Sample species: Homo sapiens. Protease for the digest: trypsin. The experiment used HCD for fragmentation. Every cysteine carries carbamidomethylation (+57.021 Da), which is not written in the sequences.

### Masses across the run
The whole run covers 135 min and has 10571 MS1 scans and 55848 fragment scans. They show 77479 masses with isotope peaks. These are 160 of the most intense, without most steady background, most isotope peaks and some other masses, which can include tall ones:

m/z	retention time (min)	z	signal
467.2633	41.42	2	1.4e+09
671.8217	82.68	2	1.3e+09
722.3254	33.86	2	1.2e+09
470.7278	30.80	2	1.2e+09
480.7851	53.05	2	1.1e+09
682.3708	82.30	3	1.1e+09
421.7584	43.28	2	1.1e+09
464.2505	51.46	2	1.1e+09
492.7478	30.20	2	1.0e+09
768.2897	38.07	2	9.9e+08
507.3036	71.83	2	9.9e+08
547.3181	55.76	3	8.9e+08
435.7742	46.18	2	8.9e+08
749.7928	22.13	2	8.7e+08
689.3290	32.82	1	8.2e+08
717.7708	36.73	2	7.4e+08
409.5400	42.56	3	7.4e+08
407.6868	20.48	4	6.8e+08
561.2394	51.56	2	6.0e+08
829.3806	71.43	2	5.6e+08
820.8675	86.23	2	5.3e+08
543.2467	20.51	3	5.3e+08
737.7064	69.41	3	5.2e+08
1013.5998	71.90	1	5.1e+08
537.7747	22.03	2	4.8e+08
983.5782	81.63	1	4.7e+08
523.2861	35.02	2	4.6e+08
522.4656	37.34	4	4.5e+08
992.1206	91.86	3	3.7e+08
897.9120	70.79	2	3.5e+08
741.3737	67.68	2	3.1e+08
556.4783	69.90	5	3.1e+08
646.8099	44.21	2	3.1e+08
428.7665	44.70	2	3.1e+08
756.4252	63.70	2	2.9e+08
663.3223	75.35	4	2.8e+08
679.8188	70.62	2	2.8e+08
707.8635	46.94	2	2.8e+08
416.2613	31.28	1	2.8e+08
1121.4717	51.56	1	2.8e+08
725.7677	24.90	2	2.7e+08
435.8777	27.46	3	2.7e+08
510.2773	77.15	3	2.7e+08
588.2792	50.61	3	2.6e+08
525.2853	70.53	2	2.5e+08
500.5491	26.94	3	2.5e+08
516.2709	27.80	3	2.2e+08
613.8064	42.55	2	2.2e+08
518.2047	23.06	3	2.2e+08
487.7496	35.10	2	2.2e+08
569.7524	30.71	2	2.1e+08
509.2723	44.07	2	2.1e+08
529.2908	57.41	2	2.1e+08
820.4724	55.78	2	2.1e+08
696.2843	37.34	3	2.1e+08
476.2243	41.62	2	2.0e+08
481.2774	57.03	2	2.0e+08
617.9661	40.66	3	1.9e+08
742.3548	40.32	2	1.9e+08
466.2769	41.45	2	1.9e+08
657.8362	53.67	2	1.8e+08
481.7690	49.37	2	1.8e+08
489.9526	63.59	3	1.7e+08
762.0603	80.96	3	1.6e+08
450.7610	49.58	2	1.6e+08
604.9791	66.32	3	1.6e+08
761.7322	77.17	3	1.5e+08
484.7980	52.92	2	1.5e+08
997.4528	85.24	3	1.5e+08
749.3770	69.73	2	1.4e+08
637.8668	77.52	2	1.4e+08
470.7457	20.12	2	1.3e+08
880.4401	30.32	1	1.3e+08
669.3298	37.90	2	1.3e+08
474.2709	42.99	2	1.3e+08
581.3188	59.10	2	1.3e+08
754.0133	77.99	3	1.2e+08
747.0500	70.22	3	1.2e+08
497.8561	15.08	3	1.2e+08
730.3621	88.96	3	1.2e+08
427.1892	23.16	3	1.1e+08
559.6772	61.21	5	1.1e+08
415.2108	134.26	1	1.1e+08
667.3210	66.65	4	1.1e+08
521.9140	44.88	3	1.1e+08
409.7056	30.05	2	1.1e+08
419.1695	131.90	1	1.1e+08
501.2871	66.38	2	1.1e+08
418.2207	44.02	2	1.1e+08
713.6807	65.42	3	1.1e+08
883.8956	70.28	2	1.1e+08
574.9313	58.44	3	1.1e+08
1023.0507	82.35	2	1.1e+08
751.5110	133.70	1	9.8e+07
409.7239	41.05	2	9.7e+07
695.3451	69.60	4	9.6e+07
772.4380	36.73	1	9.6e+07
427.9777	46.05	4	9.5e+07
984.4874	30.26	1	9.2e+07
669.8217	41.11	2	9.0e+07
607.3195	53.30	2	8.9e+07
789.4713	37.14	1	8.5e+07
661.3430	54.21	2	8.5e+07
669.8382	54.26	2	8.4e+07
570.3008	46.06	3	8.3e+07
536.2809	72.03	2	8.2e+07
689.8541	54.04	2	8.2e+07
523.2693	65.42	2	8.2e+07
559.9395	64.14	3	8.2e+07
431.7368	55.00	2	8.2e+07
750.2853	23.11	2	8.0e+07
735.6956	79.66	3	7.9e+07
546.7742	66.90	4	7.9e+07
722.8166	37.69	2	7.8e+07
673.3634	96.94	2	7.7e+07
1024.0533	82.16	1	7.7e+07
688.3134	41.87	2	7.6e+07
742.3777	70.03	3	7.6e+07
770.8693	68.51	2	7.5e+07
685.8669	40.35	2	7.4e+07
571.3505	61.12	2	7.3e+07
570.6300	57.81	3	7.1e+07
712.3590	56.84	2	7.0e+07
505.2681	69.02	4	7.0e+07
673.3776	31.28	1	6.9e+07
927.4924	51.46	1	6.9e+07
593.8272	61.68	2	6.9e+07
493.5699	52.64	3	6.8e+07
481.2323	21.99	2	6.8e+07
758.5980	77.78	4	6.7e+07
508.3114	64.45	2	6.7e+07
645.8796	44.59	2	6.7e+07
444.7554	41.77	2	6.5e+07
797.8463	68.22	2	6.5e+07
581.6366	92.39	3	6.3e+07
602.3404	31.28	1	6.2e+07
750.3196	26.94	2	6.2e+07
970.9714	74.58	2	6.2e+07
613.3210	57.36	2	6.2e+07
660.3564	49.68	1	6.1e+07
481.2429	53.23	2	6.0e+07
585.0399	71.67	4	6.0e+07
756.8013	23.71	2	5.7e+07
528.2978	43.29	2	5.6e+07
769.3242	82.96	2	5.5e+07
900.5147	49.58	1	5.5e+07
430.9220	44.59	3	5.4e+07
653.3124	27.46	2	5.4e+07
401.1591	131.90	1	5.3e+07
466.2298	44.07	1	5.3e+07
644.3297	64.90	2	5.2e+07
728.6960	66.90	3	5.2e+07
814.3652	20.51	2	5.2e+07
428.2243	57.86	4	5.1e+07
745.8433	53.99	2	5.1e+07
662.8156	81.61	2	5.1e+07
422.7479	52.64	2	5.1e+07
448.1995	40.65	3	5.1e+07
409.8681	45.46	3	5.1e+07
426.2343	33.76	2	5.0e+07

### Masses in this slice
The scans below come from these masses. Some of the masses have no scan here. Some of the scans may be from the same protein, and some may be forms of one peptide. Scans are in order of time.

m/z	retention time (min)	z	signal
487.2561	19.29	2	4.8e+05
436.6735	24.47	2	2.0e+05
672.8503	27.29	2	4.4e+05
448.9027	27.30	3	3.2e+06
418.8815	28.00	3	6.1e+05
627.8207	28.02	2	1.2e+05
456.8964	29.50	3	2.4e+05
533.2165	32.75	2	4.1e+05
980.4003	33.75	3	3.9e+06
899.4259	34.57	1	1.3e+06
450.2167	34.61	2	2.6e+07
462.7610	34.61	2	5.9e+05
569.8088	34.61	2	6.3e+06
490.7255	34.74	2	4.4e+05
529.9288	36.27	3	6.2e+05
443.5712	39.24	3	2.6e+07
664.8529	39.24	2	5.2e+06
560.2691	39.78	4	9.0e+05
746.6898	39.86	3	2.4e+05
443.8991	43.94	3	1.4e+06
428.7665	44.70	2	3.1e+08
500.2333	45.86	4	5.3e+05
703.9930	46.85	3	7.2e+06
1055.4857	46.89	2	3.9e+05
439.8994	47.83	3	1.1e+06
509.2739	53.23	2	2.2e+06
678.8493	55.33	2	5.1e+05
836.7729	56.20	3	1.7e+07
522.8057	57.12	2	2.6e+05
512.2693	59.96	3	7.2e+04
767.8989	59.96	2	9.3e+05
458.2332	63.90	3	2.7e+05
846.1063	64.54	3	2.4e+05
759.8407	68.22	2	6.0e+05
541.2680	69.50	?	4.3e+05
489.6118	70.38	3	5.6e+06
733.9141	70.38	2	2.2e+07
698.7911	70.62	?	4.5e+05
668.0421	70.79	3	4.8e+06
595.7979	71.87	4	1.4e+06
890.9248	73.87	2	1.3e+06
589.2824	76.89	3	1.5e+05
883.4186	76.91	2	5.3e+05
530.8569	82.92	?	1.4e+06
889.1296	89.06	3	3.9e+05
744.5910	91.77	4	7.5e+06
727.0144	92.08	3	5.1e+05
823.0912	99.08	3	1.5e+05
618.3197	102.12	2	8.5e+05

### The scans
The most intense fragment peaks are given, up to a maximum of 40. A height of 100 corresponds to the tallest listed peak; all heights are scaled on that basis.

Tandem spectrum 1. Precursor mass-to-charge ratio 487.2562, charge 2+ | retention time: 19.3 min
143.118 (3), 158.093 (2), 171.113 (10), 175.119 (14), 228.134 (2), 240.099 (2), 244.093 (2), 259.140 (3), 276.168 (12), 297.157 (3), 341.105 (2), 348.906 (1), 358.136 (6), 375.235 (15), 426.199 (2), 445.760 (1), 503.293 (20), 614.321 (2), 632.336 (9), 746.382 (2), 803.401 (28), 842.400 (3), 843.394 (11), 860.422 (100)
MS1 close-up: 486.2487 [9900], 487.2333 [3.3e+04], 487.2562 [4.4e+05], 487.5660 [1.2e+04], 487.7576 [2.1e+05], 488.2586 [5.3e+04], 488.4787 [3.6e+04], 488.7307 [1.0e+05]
Explained peaks:
ion	m/z
y1 +R	175.12
y7	746.38
y8 +G	803.40
y9 +G	860.42
b2 +LG	171.11
b3 +G	228.13
y1-NH3	158.09
y9-NH3	843.39
a2	143.12
int GNGE	358.14
Peptide: LGGGNGETIR
Reliability: likely, 75%

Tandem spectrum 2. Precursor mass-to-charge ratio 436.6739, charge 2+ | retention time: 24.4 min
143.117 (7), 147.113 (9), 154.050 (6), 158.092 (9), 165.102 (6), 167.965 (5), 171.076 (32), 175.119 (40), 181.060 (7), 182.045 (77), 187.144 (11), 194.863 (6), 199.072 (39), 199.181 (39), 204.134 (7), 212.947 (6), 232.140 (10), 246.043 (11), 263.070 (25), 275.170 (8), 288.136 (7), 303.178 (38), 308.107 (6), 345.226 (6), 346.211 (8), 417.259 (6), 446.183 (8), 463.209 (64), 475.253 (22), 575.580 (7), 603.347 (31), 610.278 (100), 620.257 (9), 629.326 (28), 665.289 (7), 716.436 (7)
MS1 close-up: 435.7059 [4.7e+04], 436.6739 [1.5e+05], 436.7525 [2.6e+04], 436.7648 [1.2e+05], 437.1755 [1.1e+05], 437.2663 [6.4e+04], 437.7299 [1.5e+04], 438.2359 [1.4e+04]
Explained peaks:
ion	m/z
y1 +R	175.12
y2 +G	232.14
y3 +A	303.18
y4 +C	463.21
y5 +F	610.28
b2 +DM[Oxidation]	263.07
y1-NH3	158.09
y4-NH3	446.18
b2-CH4SO	199.07
int FC	308.11
Peptide: DM[Oxidation]FCAGR
Reliability: confident, 99%
Protein: T-complex protein 1 subunit eta (CCT7, Q99832)

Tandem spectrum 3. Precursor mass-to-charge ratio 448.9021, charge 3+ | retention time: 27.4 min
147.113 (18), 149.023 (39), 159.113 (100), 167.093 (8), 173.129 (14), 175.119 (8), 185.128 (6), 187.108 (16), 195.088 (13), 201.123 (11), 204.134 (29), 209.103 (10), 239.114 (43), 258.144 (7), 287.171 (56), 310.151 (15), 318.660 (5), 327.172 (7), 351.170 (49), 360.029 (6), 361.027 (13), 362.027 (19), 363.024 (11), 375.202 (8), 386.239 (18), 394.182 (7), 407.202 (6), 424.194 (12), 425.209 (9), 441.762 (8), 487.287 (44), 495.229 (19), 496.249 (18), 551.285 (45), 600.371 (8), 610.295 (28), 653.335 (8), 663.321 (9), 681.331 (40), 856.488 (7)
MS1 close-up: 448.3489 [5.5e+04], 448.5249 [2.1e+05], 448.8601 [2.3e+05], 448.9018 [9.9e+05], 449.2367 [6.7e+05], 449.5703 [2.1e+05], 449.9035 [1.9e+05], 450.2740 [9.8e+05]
Explained peaks:
ion	m/z
y1 +K	147.11
y2 +G	204.13
y3 +M[Oxidation]	351.17
y5 +TV	551.29
b2 +SV	187.11
b4 +TH	425.21
b5 +A	496.25
b6 +N	610.30
b7 +A	681.33
y3-CH4SO	287.17
y4-CH4SO	386.24
y5-CH4SO	487.29
y6-CH4SO	600.37
y9-CH4SO	856.49
b4-H2O	407.20
b7-H2O	663.32
a2	159.11
a7	653.34
int VT-CO	173.13
int AL	185.13
int VT	201.12
int HA	209.10
int TH	239.11
int THA	310.15
int HANA	394.18
int THAN	424.19
Peptide: SVTHANALTVM[Oxidation]GK
Reliability: confident, 99%
Protein: Band 3 anion transport protein (SLC4A1, P02730)

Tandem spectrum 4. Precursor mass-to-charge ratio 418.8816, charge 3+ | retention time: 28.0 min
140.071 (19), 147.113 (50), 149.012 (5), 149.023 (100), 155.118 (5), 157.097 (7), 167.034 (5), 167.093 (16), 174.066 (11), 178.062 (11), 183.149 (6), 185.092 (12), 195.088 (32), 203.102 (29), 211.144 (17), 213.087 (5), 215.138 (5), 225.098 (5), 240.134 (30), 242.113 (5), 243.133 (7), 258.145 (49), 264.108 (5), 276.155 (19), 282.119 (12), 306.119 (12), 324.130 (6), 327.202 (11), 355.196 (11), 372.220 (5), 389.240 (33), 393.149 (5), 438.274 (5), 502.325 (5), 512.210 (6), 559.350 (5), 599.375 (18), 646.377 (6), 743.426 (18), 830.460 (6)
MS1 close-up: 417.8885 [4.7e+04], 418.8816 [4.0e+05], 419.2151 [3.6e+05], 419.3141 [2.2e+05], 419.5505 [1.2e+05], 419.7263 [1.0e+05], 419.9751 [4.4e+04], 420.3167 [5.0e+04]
Explained peaks:
ion	m/z
y1 +K	147.11
y2 +E	276.16
y3 +L	389.24
y4 +I	502.33
y5 +G	559.35
y6 +S	646.38
y7 +P	743.43
y7 2+	372.22
y8 +S	830.46
b5	512.21
y2-H2O	258.15
b2-H2O	213.09
a2	203.10
int PSG	242.11
int GHS-H2O	264.11
int GHS	282.12
int EGH-H2O	306.12
int EGH	324.13
int PSGI	355.20
Peptide: TEGHSPSGILEK
Reliability: confident, 99%
Protein: Band 3 anion transport protein (SLC4A1, P02730)

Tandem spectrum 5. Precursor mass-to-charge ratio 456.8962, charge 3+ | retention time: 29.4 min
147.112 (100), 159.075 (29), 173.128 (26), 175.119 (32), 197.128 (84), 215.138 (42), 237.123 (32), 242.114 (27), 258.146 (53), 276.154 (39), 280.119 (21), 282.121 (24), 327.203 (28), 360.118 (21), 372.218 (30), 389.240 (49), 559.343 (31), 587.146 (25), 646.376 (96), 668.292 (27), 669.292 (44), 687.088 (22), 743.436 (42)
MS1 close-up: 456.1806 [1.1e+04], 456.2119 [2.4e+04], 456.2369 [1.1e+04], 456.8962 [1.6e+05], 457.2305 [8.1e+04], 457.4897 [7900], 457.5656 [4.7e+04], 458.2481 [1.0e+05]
Against scan 4, the neutral mass is about 114.04 Da heavier. Shared peaks include scan 4's y1, y2, y3, y5, y6, y7 and y7 2+.
Explained peaks:
ion	m/z
y1 +K	147.11
y2 +E	276.15
y3 +L	389.24
y5 +GI	559.34
y6 +S	646.38
y7 +P	743.44
y7 2+	372.22
y2-H2O	258.15
int GT	159.08
int PSG	242.11
int GHS	282.12
Peptide: GGTEGHSPSGILEK
Reliability: probable, 90%
Protein: Band 3 anion transport protein (SLC4A1, P02730)

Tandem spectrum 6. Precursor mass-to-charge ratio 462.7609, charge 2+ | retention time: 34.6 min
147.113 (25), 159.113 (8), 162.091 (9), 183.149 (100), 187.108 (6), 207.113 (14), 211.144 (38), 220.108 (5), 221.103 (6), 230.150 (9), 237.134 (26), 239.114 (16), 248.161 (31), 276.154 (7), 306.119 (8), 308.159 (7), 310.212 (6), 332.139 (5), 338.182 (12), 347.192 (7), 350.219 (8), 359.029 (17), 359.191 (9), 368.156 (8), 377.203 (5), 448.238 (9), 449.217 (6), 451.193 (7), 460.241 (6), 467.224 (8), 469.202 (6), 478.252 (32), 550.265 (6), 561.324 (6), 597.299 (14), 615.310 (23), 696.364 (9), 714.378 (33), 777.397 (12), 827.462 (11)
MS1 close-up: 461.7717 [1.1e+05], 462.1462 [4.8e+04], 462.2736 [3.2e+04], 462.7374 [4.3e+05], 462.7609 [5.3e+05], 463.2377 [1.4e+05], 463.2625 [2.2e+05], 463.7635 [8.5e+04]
Explained peaks:
ion	m/z
y1 +K	147.11
y2 +T	248.16
y3 +E	377.20
y4 +T	478.25
y5 +H	615.31
y5 2+	308.16
y6 +V	714.38
y7 +I	827.46
b2 +PI	211.14
b3 +V	310.21
y2-H2O	230.15
y3-H2O	359.19
y4-H2O	460.24
y5-H2O	597.30
y6-H2O	696.36
a2	183.15
int HT-H2O	221.10
int VH	237.13
int HT	239.11
int VHT	338.18
int IVH	350.22
int HTE	368.16
int VHTE	467.22
int HTET	469.20
Peptide: PIVHTETK
Reliability: confident, 99%
Protein: Protein 4.1 (EPB41, P11171)

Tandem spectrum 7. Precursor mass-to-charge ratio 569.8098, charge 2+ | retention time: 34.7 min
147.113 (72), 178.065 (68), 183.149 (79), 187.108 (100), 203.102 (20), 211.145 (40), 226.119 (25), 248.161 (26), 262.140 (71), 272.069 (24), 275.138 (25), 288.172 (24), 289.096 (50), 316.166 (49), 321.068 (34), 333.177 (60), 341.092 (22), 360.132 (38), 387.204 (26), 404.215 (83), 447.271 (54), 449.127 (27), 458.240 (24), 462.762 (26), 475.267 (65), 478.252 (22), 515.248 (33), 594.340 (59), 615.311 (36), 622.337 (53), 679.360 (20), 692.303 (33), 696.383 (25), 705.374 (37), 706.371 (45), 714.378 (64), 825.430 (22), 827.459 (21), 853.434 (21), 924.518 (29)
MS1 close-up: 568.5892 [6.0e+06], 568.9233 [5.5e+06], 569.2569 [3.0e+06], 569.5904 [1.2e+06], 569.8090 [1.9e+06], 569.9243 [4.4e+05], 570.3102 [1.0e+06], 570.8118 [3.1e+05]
Against scan 6, this peptide measures about 214.10 Da heavier. The two peak together, so the shorter may have broken off the longer in the ion source. The peaks in common include scan 6's y1, y2, y4, y5, y6 and y7.
Explained peaks:
ion	m/z
y1 +K	147.11
y2 +T	248.16
y4 +TE	478.25
y5 +H	615.31
y6 +V	714.38
y7 +I	827.46
y8 +P	924.52
y8 2+	462.76
a2	187.11
int PIVH	447.27
Peptide: DVPIVHTETK
Reliability: confident, 99%
Protein: Protein 4.1 (EPB41, P11171)

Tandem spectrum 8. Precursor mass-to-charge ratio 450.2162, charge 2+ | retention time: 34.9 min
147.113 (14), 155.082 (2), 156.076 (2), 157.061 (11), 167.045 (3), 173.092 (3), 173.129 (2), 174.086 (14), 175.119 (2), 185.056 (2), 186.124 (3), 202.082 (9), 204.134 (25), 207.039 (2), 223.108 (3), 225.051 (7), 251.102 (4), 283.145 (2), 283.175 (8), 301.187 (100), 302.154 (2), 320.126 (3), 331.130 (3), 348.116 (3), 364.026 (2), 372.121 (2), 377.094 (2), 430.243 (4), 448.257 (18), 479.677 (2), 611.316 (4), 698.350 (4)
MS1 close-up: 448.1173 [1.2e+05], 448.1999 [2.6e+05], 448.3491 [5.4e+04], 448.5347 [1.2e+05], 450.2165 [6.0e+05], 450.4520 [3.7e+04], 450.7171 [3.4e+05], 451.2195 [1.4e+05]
Explained peaks:
ion	m/z
y1 +K	147.11
y2 +G	204.13
y3 +P	301.19
y4 +F	448.26
y5 +Y	611.32
y6 +S	698.35
b2 +NS	202.08
y2-H2O	186.12
y3-H2O	283.18
y4-H2O	430.24
b2-NH3	185.06
a2	174.09
int PG	155.08
int SY-CO	223.11
int SY	251.10
Peptide: NSSYFPGK
Reliability: confident, 99%
Protein: Band 3 anion transport protein (SLC4A1, P02730)

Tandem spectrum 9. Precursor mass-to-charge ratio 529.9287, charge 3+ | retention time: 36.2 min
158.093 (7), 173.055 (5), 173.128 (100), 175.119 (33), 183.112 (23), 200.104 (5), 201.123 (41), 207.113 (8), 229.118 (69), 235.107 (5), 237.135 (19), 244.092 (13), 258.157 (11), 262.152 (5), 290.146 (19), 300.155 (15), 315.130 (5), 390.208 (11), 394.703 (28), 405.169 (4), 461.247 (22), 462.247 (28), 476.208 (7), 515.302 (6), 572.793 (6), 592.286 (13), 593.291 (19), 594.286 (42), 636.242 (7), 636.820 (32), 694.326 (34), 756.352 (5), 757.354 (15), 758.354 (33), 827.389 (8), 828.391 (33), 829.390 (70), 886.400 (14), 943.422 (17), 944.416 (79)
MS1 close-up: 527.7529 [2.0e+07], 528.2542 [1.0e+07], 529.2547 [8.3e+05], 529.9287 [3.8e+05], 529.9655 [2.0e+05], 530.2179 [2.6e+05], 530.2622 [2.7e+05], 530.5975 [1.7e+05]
Explained peaks:
ion	m/z
y1 +R	175.12
y4 +RSP	515.30
y4 2+	258.16
y7 2+ +SAD	394.70
y11 2+	572.79
y13 2+ +GA	636.82
y14 2+ +D	694.33
b2 +SL	201.12
y1-NH3	158.09
y8-NH3	886.40
b2-H2O	183.11
a2	173.13
int GAA	200.10
int DGA	244.09
int DGAA	315.13
Peptide: SLDGAAAVDSADRSPR
Reliability: probable, 90%
Protein: Protein 4.1 (EPB41, P11171)

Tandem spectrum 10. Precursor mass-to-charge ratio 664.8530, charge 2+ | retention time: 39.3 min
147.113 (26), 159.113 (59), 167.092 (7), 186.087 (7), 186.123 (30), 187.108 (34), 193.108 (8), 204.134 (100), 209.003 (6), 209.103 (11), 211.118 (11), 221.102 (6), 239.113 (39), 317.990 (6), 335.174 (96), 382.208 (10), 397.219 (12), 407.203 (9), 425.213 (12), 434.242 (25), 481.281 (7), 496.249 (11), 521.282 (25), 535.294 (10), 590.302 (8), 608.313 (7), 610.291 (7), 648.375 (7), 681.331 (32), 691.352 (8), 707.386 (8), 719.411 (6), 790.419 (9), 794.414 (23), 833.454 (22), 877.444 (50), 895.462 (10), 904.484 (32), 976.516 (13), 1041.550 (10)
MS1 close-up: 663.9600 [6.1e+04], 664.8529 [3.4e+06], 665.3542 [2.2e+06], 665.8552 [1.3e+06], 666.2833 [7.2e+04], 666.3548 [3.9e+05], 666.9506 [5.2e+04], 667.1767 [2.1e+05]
Relative to scan 3, this peptide measures about 15.99 Da lighter. Recurring here: that scan's b2, b4, b5, b6, b7, y1 and y2. Shifted by that mass: scan 3's y3 to 335.17, y5 to 535.29.
Explained peaks:
ion	m/z
y1 +K	147.11
y2 +G	204.13
y3 +M	335.17
y4 +V	434.24
y5 +T	535.29
y6 +L	648.38
y7 +A	719.41
y8 +N	833.45
y9 +A	904.48
y10 +H	1041.55
y10 2+	521.28
b2 +SV	187.11
b4 +TH	425.21
b5 +A	496.25
b6 +N	610.29
b7 +A	681.33
b8 +L	794.41
b9 +T	895.46
y2-H2O	186.12
b4-H2O	407.20
b9-H2O	877.44
b10-H2O	976.52
a2	159.11
a4	397.22
int AN	186.09
int HA	209.10
int TH-CO	211.12
int TH-H2O	221.10
int TH	239.11
Peptide: SVTHANALTVMGK
Reliability: confident, 99%
Protein: Band 3 anion transport protein (SLC4A1, P02730)

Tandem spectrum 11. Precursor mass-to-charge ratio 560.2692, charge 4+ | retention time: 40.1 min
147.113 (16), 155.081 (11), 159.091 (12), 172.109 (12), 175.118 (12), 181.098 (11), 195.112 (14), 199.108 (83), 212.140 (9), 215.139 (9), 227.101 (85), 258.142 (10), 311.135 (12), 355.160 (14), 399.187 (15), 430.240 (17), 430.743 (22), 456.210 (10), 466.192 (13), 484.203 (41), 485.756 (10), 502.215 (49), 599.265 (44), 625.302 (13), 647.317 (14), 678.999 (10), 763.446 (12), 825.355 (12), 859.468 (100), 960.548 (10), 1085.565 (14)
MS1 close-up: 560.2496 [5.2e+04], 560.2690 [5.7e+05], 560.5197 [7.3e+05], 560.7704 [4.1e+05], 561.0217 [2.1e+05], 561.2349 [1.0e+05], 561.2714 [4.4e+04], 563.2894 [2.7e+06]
Explained peaks:
ion	m/z
y1 +K	147.11
y7	859.47
y7 2+	430.24
y9 +PE	1085.57
b2 +KE	258.14
b4 +DE	502.22
b5 +P	599.27
b7 +PE	825.36
y8-H2O 2+	485.76
b3-H2O	355.16
b4-H2O	484.20
int PT-H2O	181.10
int PP	195.11
int PT	199.11
int EP	227.10
int PTEA	399.19
immonium W	159.09
Peptide: KEDEPPEQAEPEPTEAWKK
Reliability: probable, 90%
Protein: a variant or close relative of Protein 4.1 (EPB41, P11171)

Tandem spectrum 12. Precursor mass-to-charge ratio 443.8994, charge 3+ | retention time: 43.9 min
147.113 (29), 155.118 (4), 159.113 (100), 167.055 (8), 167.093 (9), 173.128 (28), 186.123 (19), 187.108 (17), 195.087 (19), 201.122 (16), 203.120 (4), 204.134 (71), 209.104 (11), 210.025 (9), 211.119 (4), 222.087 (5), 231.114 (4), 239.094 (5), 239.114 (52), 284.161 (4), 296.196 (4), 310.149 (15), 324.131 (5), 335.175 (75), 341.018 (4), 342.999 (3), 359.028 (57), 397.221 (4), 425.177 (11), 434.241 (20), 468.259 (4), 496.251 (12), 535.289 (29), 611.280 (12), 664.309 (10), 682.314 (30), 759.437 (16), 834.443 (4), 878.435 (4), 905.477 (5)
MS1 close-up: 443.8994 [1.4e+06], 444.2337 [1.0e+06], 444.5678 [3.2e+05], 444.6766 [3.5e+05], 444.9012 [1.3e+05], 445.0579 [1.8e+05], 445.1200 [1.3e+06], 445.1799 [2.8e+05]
Against scan 10, this peptide measures about 0.98 Da heavier. Recurring here: that scan's b2, b5, y1, y2, y3, y4 and y5. Moved by the same mass: that scan's b6 to 611.28, b7 to 682.31, y8 to 834.44, y9 to 905.48.
Explained peaks:
ion	m/z
y1 +K	147.11
y2 +G	204.13
y3 +M	335.18
y4 +V	434.24
y5 +T	535.29
y8 +N[Deamidated]AL	834.44
y9 +A	905.48
b2 +SV	187.11
b5 +THA	496.25
b6 +N[Deamidated]	611.28
b7 +A	682.31
y2-H2O	186.12
b7-H2O	664.31
b9-H2O	878.44
a2	159.11
a5	468.26
int VT-CO	173.13
int VT	201.12
int VM-CO	203.12
int HA	209.10
int TH-CO	211.12
int VM	231.11
int TH	239.11
int THA	310.15
int HAN[Deamidated]	324.13
int THAN[Deamidated]	425.18
Peptide: SVTHAN[Deamidated]ALTVMGK
Reliability: confident, 99%
Protein: Band 3 anion transport protein (SLC4A1, P02730)

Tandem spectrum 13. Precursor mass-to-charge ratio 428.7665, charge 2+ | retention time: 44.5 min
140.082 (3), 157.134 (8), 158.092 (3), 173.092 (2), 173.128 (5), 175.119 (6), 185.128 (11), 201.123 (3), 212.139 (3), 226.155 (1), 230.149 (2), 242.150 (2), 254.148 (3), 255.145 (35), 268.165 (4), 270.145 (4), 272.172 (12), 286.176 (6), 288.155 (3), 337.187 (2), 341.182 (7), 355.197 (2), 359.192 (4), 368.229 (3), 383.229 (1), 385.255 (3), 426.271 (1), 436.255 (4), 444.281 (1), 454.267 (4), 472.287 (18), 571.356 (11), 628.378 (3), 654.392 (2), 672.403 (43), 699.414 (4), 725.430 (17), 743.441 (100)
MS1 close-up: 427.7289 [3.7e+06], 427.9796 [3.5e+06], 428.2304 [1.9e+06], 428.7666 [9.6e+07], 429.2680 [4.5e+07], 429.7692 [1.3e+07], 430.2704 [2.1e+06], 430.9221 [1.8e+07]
Explained peaks:
ion	m/z
y1 +R	175.12
y6	672.40
y7 +A	743.44
b2 +LA	185.13
y1-NH3	158.09
a2	157.13
a3	286.18
Peptide: LAQ[Deamidated]ILAAR
Reliability: unlikely, 30%
Next best: VTIASLPR (unlikely, 25%)
More than one peptide fits the precursor and some of the fragments.
Protein: Deubiquitinase OTUD6B (OTUD6B, Q8N6M0), if the peptide is right

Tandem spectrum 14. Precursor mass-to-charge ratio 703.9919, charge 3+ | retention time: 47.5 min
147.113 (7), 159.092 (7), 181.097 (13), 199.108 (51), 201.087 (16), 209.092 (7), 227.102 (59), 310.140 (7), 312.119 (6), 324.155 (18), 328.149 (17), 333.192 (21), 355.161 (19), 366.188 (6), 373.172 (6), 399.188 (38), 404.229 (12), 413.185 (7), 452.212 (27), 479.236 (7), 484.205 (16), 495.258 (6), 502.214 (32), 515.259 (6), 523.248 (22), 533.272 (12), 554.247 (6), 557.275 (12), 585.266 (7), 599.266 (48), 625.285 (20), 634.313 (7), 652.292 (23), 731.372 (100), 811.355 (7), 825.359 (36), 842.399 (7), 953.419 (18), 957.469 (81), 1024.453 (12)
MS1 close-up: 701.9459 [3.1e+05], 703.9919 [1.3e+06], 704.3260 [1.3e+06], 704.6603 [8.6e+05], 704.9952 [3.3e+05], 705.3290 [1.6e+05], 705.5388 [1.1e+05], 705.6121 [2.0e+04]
Compared with scan 11, the neutral mass is about 128.09 Da lighter. Shared peaks include scan 11's b4, b5, b7 and y1. Shifted by that mass, divided by the ion's charge: scan 11's y7 to 731.37 (y6 here), y7 2+ to 366.19 (y6 2+ here), y9 to 957.47 (y8 here).
Explained peaks:
ion	m/z
y1 +K	147.11
y2 +W	333.19
y3 +A	404.23
y4 +E	533.27
y5 +T	634.31
y6 +P	731.37
y6 2+	366.19
y8 +PE	957.47
y8 2+	479.24
b3 +KED	373.17
b4 +E	502.21
b5 +P	599.27
b7 +PE	825.36
b7 2+	413.19
b8 +Q	953.42
b9 +A	1024.45
y4-H2O	515.26
y7-H2O	842.40
b3-H2O	355.16
b4-H2O	484.21
int PT-H2O	181.10
int PT	199.11
int AE	201.09
int EP-H2O	209.09
int EP	227.10
int EPT-H2O	310.14
int EPP	324.16
int EPT	328.15
int PTEA	399.19
int PPEQ	452.21
int PPEQA	523.25
int PEPTE	554.25
int PTEAW	585.27
int PEPTEA	625.29
int PPEQAE	652.29
immonium W	159.09
Peptide: KEDEPPEQAEPEPTEAWK
Reliability: confident, 99%
Protein: Protein 4.1 (EPB41, P11171)

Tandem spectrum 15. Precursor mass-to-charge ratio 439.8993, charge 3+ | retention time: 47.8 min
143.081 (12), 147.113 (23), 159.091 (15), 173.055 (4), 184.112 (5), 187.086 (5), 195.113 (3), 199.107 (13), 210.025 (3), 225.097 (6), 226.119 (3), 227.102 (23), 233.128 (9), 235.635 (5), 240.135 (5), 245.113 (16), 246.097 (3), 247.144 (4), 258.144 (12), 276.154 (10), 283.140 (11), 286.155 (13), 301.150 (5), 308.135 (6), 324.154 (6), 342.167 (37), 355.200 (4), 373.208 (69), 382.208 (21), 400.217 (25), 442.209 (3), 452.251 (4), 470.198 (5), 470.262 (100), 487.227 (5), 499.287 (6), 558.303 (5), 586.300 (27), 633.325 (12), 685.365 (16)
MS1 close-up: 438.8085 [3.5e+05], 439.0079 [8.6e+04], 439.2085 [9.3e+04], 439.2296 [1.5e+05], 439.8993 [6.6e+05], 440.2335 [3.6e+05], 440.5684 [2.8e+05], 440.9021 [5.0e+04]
Explained peaks:
ion	m/z
y1 +K	147.11
y2 +E	276.15
y3 +P	373.21
y4 +P	470.26
y4 2+	235.64
y5 +Y	633.33
b2 +GD	173.06
b3 +K	301.15
b4 +V	400.22
b5 +W	586.30
b6 +V	685.37
y2-H2O	258.14
y3-H2O	355.20
y4-H2O	452.25
b3-H2O	283.14
b4-H2O	382.21
a5	558.30
int PP	195.11
int PE-CO	199.11
int PE	227.10
int VW	286.16
int PPE	324.15
immonium W	159.09
Peptide: GDKVWVYPPEK
Reliability: confident, 99%
Protein: Hemopexin (HPX, P02790)

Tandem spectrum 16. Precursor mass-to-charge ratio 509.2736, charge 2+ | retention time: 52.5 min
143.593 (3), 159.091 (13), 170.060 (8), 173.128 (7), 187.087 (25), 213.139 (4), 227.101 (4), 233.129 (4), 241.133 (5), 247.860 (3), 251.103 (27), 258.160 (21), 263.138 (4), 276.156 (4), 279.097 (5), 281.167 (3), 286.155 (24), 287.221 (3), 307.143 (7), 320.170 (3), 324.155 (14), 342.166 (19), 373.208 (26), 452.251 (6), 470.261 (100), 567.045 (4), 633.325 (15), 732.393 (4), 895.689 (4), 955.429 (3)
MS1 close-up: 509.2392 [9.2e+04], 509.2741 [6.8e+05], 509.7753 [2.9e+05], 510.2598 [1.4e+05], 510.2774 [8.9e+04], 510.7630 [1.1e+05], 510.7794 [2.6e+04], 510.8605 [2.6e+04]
Against scan 15, this peptide measures about 300.14 Da lighter. Shared peaks include that scan's y2, y3, y4 and y5. Moved by the same mass: scan 15's b5 to 286.16 (b2 here).
Explained peaks:
ion	m/z
y2 +EK	276.16
y3 +P	373.21
y4 +P	470.26
y5 +Y	633.33
y6 +V	732.39
b2 +VW	286.16
y4-H2O	452.25
a2	258.16
int PE	227.10
int VY	263.14
int PPE	324.16
immonium W	159.09
Peptide: VWVYPPEK
Reliability: confident, 99%
Protein: Hemopexin (HPX, P02790)

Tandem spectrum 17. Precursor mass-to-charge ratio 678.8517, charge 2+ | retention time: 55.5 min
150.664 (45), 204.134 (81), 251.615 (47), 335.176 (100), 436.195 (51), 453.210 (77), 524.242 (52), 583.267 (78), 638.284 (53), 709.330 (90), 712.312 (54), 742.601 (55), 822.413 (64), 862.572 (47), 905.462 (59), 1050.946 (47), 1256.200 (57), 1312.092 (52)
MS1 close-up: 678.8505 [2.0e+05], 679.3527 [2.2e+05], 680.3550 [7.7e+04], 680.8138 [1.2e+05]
Against scan 10, this peptide measures about 28.00 Da heavier. The peaks in common include that scan's y2 and y3. Moved by the same mass: that scan's b4 to 453.21, b5 to 524.24, b6 to 638.28, b7 to 709.33, b8 to 822.41.
Explained peaks:
ion	m/z
y2 +GK	204.13
y3 +M	335.18
b4	453.21
b5 +A	524.24
b6 +N	638.28
b7 +A	709.33
b8 +L	822.41
b9-H2O	905.46
Peptide: [Formyl]-SVTHANALTVMGK
Reliability: possible, 60%
Next best: S[Formyl]VTHANALTVMGK (unlikely, 10%); SVT[Formyl]HANALTVMGK (unlikely, 10%)
The doubt is over which residue is modified.
Protein: Band 3 anion transport protein (SLC4A1, P02730)

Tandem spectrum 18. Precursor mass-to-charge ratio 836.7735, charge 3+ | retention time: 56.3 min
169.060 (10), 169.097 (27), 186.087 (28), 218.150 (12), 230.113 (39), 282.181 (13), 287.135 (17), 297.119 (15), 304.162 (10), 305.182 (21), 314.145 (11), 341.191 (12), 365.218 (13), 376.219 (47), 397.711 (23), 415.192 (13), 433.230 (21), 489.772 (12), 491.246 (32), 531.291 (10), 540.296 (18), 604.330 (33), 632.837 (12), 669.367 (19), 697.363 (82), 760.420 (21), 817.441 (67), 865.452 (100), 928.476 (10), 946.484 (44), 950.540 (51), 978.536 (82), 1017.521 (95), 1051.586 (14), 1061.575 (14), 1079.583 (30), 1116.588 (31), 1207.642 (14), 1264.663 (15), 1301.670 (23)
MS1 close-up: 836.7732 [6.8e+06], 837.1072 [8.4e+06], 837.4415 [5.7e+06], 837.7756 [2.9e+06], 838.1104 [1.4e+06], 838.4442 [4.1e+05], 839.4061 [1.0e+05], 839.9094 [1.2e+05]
Explained peaks:
ion	m/z
y2 +AK	218.15
y3 +S	305.18
y4 +A	376.22
y5 +D	491.25
y6 +L	604.33
y8 +GV	760.42
y9 +G	817.44
y10 +E	946.48
y11 +A	1017.52
y12 +V	1116.59
y14 +GQ	1301.67
b3 +SPR	341.19
b7	697.36
b8 2+ +P	397.71
b9 +A	865.45
b9 2+	433.23
b10 +I	978.54
b10 2+	489.77
b11 +T	1079.58
b11 2+	540.30
b12 +Q	1207.64
b13 +G	1264.66
b13 2+	632.84
y10-H2O	928.48
b11-H2O	1061.58
b11-H2O 2+	531.29
a7	669.37
a10	950.54
a11	1051.59
int AP	169.10
int QG	186.09
int TQ	230.11
int PAI	282.18
int TQG	287.14
int QGQ	314.15
int TQGQ	415.19
Peptide: SPRPTSAPAITQGQVAEGGVLDASAK
Reliability: confident, 99%
Protein: Protein 4.1 (EPB41, P11171)

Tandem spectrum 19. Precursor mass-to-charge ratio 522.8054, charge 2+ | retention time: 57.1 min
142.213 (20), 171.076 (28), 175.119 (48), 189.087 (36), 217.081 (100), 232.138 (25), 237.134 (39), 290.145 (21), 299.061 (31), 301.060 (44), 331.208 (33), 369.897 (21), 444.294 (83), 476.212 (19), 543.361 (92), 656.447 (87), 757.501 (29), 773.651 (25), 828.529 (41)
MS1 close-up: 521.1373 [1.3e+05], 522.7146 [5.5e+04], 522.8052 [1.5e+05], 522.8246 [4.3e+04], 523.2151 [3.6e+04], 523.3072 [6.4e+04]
Explained peaks:
ion	m/z
y1 +R	175.12
y2 +G	232.14
y3 +V	331.21
y4 +L	444.29
y5 +V	543.36
y6 +L	656.45
y7 +T	757.50
y8 +A	828.53
b2 +SE	217.08
a2	189.09
Peptide: SEATLVLVGR
Reliability: confident, 99%
Protein: Band 3 anion transport protein (SLC4A1, P02730)

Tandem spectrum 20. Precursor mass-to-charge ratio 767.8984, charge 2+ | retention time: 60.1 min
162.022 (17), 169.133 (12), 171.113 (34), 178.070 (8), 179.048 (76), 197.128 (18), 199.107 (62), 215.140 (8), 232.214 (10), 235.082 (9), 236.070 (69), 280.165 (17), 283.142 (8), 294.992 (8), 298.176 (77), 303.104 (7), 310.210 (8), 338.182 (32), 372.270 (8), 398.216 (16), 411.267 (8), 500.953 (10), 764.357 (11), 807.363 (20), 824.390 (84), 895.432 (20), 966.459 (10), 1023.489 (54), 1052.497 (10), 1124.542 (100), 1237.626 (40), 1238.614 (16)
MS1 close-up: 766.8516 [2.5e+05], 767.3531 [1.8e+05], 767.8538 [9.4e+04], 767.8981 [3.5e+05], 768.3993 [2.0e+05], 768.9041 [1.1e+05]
Explained peaks:
ion	m/z
y9	1124.54
y10 +L	1237.63
b2 +TP	199.11
b3 +V	298.18
b3-H2O	280.17
a2	171.11
int PVL	310.21
int IHS	338.18
Peptide: TPVLIHSFPACHR
Reliability: probable, 90%
Protein: Telomerase protein component 1 (TEP1, Q99973)

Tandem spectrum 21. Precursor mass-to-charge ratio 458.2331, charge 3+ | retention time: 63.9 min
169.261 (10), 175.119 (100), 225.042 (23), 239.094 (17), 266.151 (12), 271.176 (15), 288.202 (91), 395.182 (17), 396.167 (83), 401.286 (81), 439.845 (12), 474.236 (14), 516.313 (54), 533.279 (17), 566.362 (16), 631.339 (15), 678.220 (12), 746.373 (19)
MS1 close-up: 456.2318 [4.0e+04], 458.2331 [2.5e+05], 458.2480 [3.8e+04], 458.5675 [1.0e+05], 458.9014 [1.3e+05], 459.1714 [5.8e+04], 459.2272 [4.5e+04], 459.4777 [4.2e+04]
Explained peaks:
ion	m/z
y1 +R	175.12
y2 +L	288.20
y3 +L	401.29
y4 +D	516.31
y5 +D	631.34
y6 +D	746.37
y2-NH3	271.18
b3-H2O	395.18
b3-NH3	396.17
Peptide: QFHLTDDDLLR
Reliability: confident, 99%
Protein: 1,4-alpha-glucan-branching enzyme (GBE1, Q04446)

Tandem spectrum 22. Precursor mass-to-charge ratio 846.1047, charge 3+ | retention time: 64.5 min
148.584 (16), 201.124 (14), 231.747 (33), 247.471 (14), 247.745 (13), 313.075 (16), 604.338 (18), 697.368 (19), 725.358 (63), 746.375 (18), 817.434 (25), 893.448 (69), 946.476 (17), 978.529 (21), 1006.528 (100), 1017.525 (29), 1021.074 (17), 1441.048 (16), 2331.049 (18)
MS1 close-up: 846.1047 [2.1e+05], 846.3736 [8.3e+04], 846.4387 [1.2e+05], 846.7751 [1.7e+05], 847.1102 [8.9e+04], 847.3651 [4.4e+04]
Explained peaks:
ion	m/z
y6	604.34
y9 +GGV	817.43
y10 +E	946.48
y11 +A	1017.53
b7	725.36
b9 +PA	893.45
b10 +I	1006.53
y2-NH3	201.12
a7	697.37
Peptide: [Formyl]-SPRPTSAPAITQGQVAEGGVLDASAK
Reliability: unlikely, 35%
Protein: Protein 4.1 (EPB41, P11171), if the peptide is right

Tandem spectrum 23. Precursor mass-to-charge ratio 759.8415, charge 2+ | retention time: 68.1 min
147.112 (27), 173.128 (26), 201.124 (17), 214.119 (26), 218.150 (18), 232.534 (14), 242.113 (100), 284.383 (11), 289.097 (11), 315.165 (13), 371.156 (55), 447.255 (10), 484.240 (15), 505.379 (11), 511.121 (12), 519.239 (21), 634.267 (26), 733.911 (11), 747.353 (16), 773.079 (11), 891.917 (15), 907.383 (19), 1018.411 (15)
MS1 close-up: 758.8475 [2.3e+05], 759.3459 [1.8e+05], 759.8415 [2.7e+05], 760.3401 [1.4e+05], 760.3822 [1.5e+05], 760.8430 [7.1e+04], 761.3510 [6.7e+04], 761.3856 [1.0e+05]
Explained peaks:
ion	m/z
y1 +K	147.11
y2 +A	218.15
y5 +ADD	519.24
y6 +D	634.27
y7 +L	747.35
y8 +C	907.38
b2 +[Formyl]-NV	242.11
b3 +E	371.16
b4 +L	484.24
y2-NH3	201.12
y3-H2O	315.17
y9-NH3	1018.41
a2	214.12
int QC	289.10
Peptide: [Formyl]-NVELQCLDADDAK
Reliability: probable, 90%
Protein: Band 3 anion transport protein (SLC4A1, P02730)

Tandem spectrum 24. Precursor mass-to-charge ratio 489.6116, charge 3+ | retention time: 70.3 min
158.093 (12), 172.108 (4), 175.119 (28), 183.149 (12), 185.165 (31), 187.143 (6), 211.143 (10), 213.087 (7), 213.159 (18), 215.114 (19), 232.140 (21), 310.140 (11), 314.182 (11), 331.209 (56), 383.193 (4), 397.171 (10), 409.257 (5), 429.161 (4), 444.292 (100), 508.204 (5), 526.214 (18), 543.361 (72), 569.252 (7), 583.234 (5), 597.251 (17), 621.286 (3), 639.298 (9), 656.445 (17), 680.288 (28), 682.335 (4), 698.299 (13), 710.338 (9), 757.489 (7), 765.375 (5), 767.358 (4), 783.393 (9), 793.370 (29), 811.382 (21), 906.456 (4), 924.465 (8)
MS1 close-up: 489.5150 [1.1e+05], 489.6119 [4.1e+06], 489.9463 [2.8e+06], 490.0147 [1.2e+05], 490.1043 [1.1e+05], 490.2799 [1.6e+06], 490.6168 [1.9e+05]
Compared with scan 19, the neutral mass is about 422.22 Da heavier. Recurring here: that scan's y1, y2, y3, y4, y5, y6 and y7. Shifted by that mass: scan 19's b2 to 639.30 (b6 here).
Explained peaks:
ion	m/z
y1 +R	175.12
y2 +G	232.14
y3 +V	331.21
y4 +L	444.29
y5 +V	543.36
y6 +L	656.45
y7 +T	757.49
b2 +IP	211.14
b6	639.30
b7 +A	710.34
b8 +T	811.38
b9 +L	924.47
y1-NH3	158.09
y2-NH3	215.11
y3-NH3	314.18
b6-H2O	621.29
b8-H2O	793.37
b9-H2O	906.46
a2	183.15
a7	682.34
a8	783.39
int LV-CO	185.17
int PD	213.09
int LV	213.16
int PPD	310.14
int PPDS	397.17
int PDSE	429.16
int PPDSE	526.21
int PPDSEA	597.25
Peptide: IPPDSEATLVLVGR
Reliability: confident, 99%
Protein: Band 3 anion transport protein (SLC4A1, P02730)

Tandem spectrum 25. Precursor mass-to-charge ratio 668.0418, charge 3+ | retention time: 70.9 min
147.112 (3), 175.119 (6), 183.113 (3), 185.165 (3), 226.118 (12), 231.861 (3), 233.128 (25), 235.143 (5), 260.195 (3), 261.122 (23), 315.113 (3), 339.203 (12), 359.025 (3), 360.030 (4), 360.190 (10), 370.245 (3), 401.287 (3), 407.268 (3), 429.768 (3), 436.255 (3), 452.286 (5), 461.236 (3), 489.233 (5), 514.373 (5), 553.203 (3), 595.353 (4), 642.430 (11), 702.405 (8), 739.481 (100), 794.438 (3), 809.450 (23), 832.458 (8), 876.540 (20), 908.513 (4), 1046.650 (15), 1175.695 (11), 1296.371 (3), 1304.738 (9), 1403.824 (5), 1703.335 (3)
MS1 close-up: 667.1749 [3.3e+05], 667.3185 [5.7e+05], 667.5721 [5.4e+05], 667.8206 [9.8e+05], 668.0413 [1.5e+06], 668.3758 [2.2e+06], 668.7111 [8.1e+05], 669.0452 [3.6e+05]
Explained peaks:
ion	m/z
y1 +R	175.12
y3 +II	401.29
y4 +I	514.37
y5 +Q	642.43
y6 +P	739.48
y6 2+	370.25
y7 +H	876.54
y9 +GL	1046.65
y10 +E	1175.70
y11 +E	1304.74
y12 2+ +V	702.41
y14 2+ +PY	832.46
b3 +[Gln->pyro-Glu]-QVK	339.20
b4 +P	436.26
a2	183.11
int PQ	226.12
int PY-CO	233.13
int PY	261.12
int PYV	360.19
int PQII	452.29
int PYVE	489.23
Peptide: [Gln->pyro-Glu]-QVKPYVEEGLHPQIIIR
Reliability: confident, 99%
Protein: T-complex protein 1 subunit eta (CCT7, Q99832)

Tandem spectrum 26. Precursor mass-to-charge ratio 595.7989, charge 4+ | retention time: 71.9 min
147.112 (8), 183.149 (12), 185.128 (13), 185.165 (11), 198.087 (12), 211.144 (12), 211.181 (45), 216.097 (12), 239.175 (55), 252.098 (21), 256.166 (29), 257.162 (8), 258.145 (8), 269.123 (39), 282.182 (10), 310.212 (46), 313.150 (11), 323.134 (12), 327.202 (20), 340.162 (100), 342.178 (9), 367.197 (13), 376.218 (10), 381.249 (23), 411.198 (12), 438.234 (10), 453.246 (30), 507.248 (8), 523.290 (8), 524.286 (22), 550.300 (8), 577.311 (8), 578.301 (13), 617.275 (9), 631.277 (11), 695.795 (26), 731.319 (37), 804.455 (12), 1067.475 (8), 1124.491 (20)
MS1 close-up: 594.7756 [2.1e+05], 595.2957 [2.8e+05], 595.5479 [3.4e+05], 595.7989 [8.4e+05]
Explained peaks: none
Peptide: no peptide assigned

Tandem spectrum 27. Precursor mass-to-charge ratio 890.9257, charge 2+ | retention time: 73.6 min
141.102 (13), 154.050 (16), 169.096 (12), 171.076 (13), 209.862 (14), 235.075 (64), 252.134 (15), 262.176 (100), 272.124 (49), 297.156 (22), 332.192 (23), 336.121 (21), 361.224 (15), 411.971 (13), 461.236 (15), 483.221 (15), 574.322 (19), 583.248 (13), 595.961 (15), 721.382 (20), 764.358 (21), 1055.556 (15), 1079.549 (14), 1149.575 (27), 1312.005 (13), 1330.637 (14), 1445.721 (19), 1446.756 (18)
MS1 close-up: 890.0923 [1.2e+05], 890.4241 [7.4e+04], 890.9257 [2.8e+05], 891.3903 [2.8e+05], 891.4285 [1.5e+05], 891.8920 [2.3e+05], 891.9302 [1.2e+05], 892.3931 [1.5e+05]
Explained peaks:
ion	m/z
y3 +NAK	332.19
y4 +E	461.24
y5 +L	574.32
y6 +F	721.38
y10	1149.58
y13 +PAQ	1445.72
b2 +SM[Oxidation]	235.08
b3 +T	336.12
b2-CH4SO	171.08
b3-CH4SO	272.12
int PAQ	297.16
int PAQAD	483.22
Peptide: SM[Oxidation]TPAQADLEFLENAK
Reliability: probable, 90%
Protein: Protein 4.1 (EPB41, P11171)

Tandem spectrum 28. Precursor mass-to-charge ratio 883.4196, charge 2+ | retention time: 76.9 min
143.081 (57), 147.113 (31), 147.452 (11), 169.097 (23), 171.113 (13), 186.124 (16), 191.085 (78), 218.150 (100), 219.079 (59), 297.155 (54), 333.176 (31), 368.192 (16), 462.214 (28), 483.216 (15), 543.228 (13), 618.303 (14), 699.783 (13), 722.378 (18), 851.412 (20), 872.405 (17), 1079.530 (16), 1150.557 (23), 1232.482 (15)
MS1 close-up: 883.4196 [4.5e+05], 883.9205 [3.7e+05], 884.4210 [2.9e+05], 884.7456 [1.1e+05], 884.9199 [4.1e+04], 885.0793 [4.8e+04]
Explained peaks:
ion	m/z
y1 +K	147.11
y2 +A	218.15
y3 +N[Deamidated]	333.18
y4 +E	462.21
y6 +FL	722.38
y7 +E	851.41
y9 +DL	1079.53
y10 +A	1150.56
b2 +SM	219.08
a2	191.09
int PA	169.10
int PAQ	297.16
int PAQA	368.19
int PAQAD	483.22
Peptide: SMTPAQADLEFLEN[Deamidated]AK
Reliability: confident, 99%
Protein: Protein 4.1 (EPB41, P11171)

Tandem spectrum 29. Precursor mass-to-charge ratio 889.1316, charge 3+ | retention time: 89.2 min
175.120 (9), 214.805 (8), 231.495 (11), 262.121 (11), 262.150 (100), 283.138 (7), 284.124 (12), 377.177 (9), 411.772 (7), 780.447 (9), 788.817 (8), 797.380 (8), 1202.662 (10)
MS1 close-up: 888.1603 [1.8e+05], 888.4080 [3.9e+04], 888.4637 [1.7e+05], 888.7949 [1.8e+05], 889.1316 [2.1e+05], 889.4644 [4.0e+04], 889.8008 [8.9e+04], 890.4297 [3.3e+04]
Explained peaks:
ion	m/z
y1 +R	175.12
y2 +S	262.15
y3 +D	377.18
b3-H2O	284.12
b11-H2O	1202.66
Peptide: TEALAKEIVHQDKSLADILDPDSR at M+1
Reliability: possible, 60%
Protein: Protein Shroom3 (SHROOM3, Q8TF72), if the peptide is right

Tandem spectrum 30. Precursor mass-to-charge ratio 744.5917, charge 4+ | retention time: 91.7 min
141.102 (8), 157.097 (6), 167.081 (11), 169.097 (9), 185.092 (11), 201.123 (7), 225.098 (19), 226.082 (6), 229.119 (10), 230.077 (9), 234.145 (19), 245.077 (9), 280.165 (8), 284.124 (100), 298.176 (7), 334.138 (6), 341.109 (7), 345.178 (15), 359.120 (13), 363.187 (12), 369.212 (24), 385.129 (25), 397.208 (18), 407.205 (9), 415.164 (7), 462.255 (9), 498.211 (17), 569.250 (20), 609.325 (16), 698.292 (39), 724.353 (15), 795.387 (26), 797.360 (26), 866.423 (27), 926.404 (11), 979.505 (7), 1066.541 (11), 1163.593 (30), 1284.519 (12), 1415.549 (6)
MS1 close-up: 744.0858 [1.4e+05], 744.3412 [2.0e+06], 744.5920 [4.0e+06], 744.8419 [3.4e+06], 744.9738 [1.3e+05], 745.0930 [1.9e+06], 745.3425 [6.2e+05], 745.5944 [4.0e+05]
Explained peaks: none
Peptide: unassigned
Part of the spectrum fits: SHCIAEVENDEMPADLPSLAADFVESK, 4+, precursor 744.34. Ions: b2 225.10, y2 234.15, y3 363.19, b3 385.13, y4 462.26, b4 498.21, b5 569.25, y5 609.33, b6 698.29, y6 724.35, y7 795.39, b7 797.36, y8 866.42, b8 926.40, y9 979.51, y10 1066.54, y11 1163.59, b11 1284.52, b12 1415.55

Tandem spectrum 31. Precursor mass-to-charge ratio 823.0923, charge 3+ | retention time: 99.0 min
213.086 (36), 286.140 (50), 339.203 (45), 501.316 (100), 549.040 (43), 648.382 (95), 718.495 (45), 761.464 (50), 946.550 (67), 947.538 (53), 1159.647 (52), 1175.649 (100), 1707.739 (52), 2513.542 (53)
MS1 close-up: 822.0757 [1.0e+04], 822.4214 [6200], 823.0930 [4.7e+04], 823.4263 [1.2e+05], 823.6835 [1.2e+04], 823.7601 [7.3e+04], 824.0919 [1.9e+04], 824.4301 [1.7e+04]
Explained peaks:
ion	m/z
y5	501.32
y6 +F	648.38
y7 +L	761.46
y9 +GQ	946.55
y11 +QT	1175.65
b3 +GLD	286.14
int PD	213.09
int PLQ	339.20
Peptide: GLDLNGGPDDPLQQTGQLFGGLVR
Reliability: probable, 90%
Protein: Band 3 anion transport protein (SLC4A1, P02730)

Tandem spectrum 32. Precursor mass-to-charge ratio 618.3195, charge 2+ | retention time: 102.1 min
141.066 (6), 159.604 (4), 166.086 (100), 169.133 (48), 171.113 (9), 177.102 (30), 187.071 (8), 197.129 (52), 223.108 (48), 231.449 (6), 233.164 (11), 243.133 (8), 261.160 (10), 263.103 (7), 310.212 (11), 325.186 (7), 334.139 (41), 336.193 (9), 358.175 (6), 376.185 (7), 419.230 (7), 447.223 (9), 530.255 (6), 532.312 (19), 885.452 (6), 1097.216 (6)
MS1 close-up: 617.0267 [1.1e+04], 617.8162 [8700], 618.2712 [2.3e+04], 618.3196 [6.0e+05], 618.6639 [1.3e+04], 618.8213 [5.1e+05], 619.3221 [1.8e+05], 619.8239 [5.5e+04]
Explained peaks:
ion	m/z
y1 +F	166.09
y2 +G	223.11
y3 +L	336.19
y5 +PV	532.31
b2 +AD	187.07
b3 +F	334.14
b4 +L	447.22
a4	419.23
int PV-CO	169.13
int LG	171.11
int PV	197.13
int FL-CO	233.16
int LE	243.13
int FL	261.16
int DF	263.10
int PVL	310.21
int QPV	325.19
int DFL	376.19
Peptide: ADFLEQPVLGF
Reliability: confident, 99%
Protein: Band 3 anion transport protein (SLC4A1, P02730)

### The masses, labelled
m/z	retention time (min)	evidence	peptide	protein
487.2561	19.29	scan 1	LGGGNGETIR (uncertain)	-
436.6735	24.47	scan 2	DM[Oxidation]FCAGR	CCT7
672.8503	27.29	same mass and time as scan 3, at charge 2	SVTHANALTVM[Oxidation]GK	SLC4A1
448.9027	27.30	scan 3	SVTHANALTVM[Oxidation]GK	SLC4A1
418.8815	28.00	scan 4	TEGHSPSGILEK	SLC4A1
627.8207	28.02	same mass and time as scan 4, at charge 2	TEGHSPSGILEK	SLC4A1
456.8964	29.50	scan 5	GGTEGHSPSGILEK	SLC4A1
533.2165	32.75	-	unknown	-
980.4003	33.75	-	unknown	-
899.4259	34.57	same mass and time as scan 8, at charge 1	NSSYFPGK	SLC4A1
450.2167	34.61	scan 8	NSSYFPGK	SLC4A1
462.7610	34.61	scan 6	PIVHTETK	EPB41
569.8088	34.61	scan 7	DVPIVHTETK	EPB41
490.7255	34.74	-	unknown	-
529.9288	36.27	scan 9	SLDGAAAVDSADRSPR	EPB41
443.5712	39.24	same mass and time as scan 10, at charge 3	SVTHANALTVMGK	SLC4A1
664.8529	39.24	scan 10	SVTHANALTVMGK	SLC4A1
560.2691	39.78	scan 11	KEDEPPEQAEPEPTEAWKK	a variant or close relative of EPB41
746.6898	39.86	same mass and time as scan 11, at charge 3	KEDEPPEQAEPEPTEAWKK	a variant or close relative of EPB41
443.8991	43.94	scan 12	SVTHAN[Deamidated]ALTVMGK	SLC4A1
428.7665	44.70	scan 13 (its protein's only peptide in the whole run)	LAQ[Deamidated]ILAAR (only a guess)	OTUD6B, if the peptide is right (rests on one peptide)
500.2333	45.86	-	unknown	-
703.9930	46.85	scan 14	KEDEPPEQAEPEPTEAWK	EPB41
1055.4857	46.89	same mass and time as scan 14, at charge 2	KEDEPPEQAEPEPTEAWK	EPB41
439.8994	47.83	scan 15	GDKVWVYPPEK	HPX
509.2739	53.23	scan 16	VWVYPPEK	HPX
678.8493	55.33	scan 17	[Formyl]-SVTHANALTVMGK (site uncertain)	SLC4A1
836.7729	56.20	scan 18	SPRPTSAPAITQGQVAEGGVLDASAK	EPB41
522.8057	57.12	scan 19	SEATLVLVGR	SLC4A1
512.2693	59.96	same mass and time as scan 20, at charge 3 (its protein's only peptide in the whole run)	TPVLIHSFPACHR	TEP1 (rests on one peptide)
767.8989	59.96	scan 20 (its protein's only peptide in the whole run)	TPVLIHSFPACHR	TEP1 (rests on one peptide)
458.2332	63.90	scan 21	QFHLTDDDLLR	GBE1
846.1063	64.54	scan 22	[Formyl]-SPRPTSAPAITQGQVAEGGVLDASAK (only a guess)	EPB41, if the peptide is right
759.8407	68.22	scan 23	[Formyl]-NVELQCLDADDAK	SLC4A1
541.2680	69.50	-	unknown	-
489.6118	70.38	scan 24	IPPDSEATLVLVGR	SLC4A1
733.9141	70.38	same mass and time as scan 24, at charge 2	IPPDSEATLVLVGR	SLC4A1
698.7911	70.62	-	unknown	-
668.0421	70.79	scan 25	[Gln->pyro-Glu]-QVKPYVEEGLHPQIIIR	CCT7
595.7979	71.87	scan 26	unknown	-
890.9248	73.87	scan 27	SM[Oxidation]TPAQADLEFLENAK	EPB41
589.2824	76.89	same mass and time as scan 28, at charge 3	SMTPAQADLEFLEN[Deamidated]AK	EPB41
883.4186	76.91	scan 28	SMTPAQADLEFLEN[Deamidated]AK	EPB41
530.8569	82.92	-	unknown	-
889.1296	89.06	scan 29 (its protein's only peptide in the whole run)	TEALAKEIVHQDKSLADILDPDSR at M+1 (uncertain)	SHROOM3, if the peptide is right (rests on one peptide)
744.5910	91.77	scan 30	unknown	-
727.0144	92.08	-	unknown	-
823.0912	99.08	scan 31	GLDLNGGPDDPLQQTGQLFGGLVR	SLC4A1
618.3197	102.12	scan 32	ADFLEQPVLGF	SLC4A1

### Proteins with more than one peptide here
- Scans 2 and 25: 2 peptides of T-complex protein 1 subunit eta (CCT7, Q99832). These scans cover residues 107-123 and 307-313 of its 543 residues.
- Scans 3, 4, 5, 8, 10, 12, 17, 19, 23, 24, 31 and 32: 9 peptides of Band 3 anion transport protein (SLC4A1, P02730). These scans cover residues 206-244, 361-384, 593-600, 731-743 and 880-892 of its 911 residues.
- Scans 6, 7, 9, 11, 14, 18, 27 and 28: 7 peptides of Protein 4.1 (EPB41, P11171) or of its close relatives. Scan 22 may belong here too.
- Scans 15 and 16: 2 peptides of Hemopexin (HPX, P02790). These scans cover residues 113-123 of its 462 residues.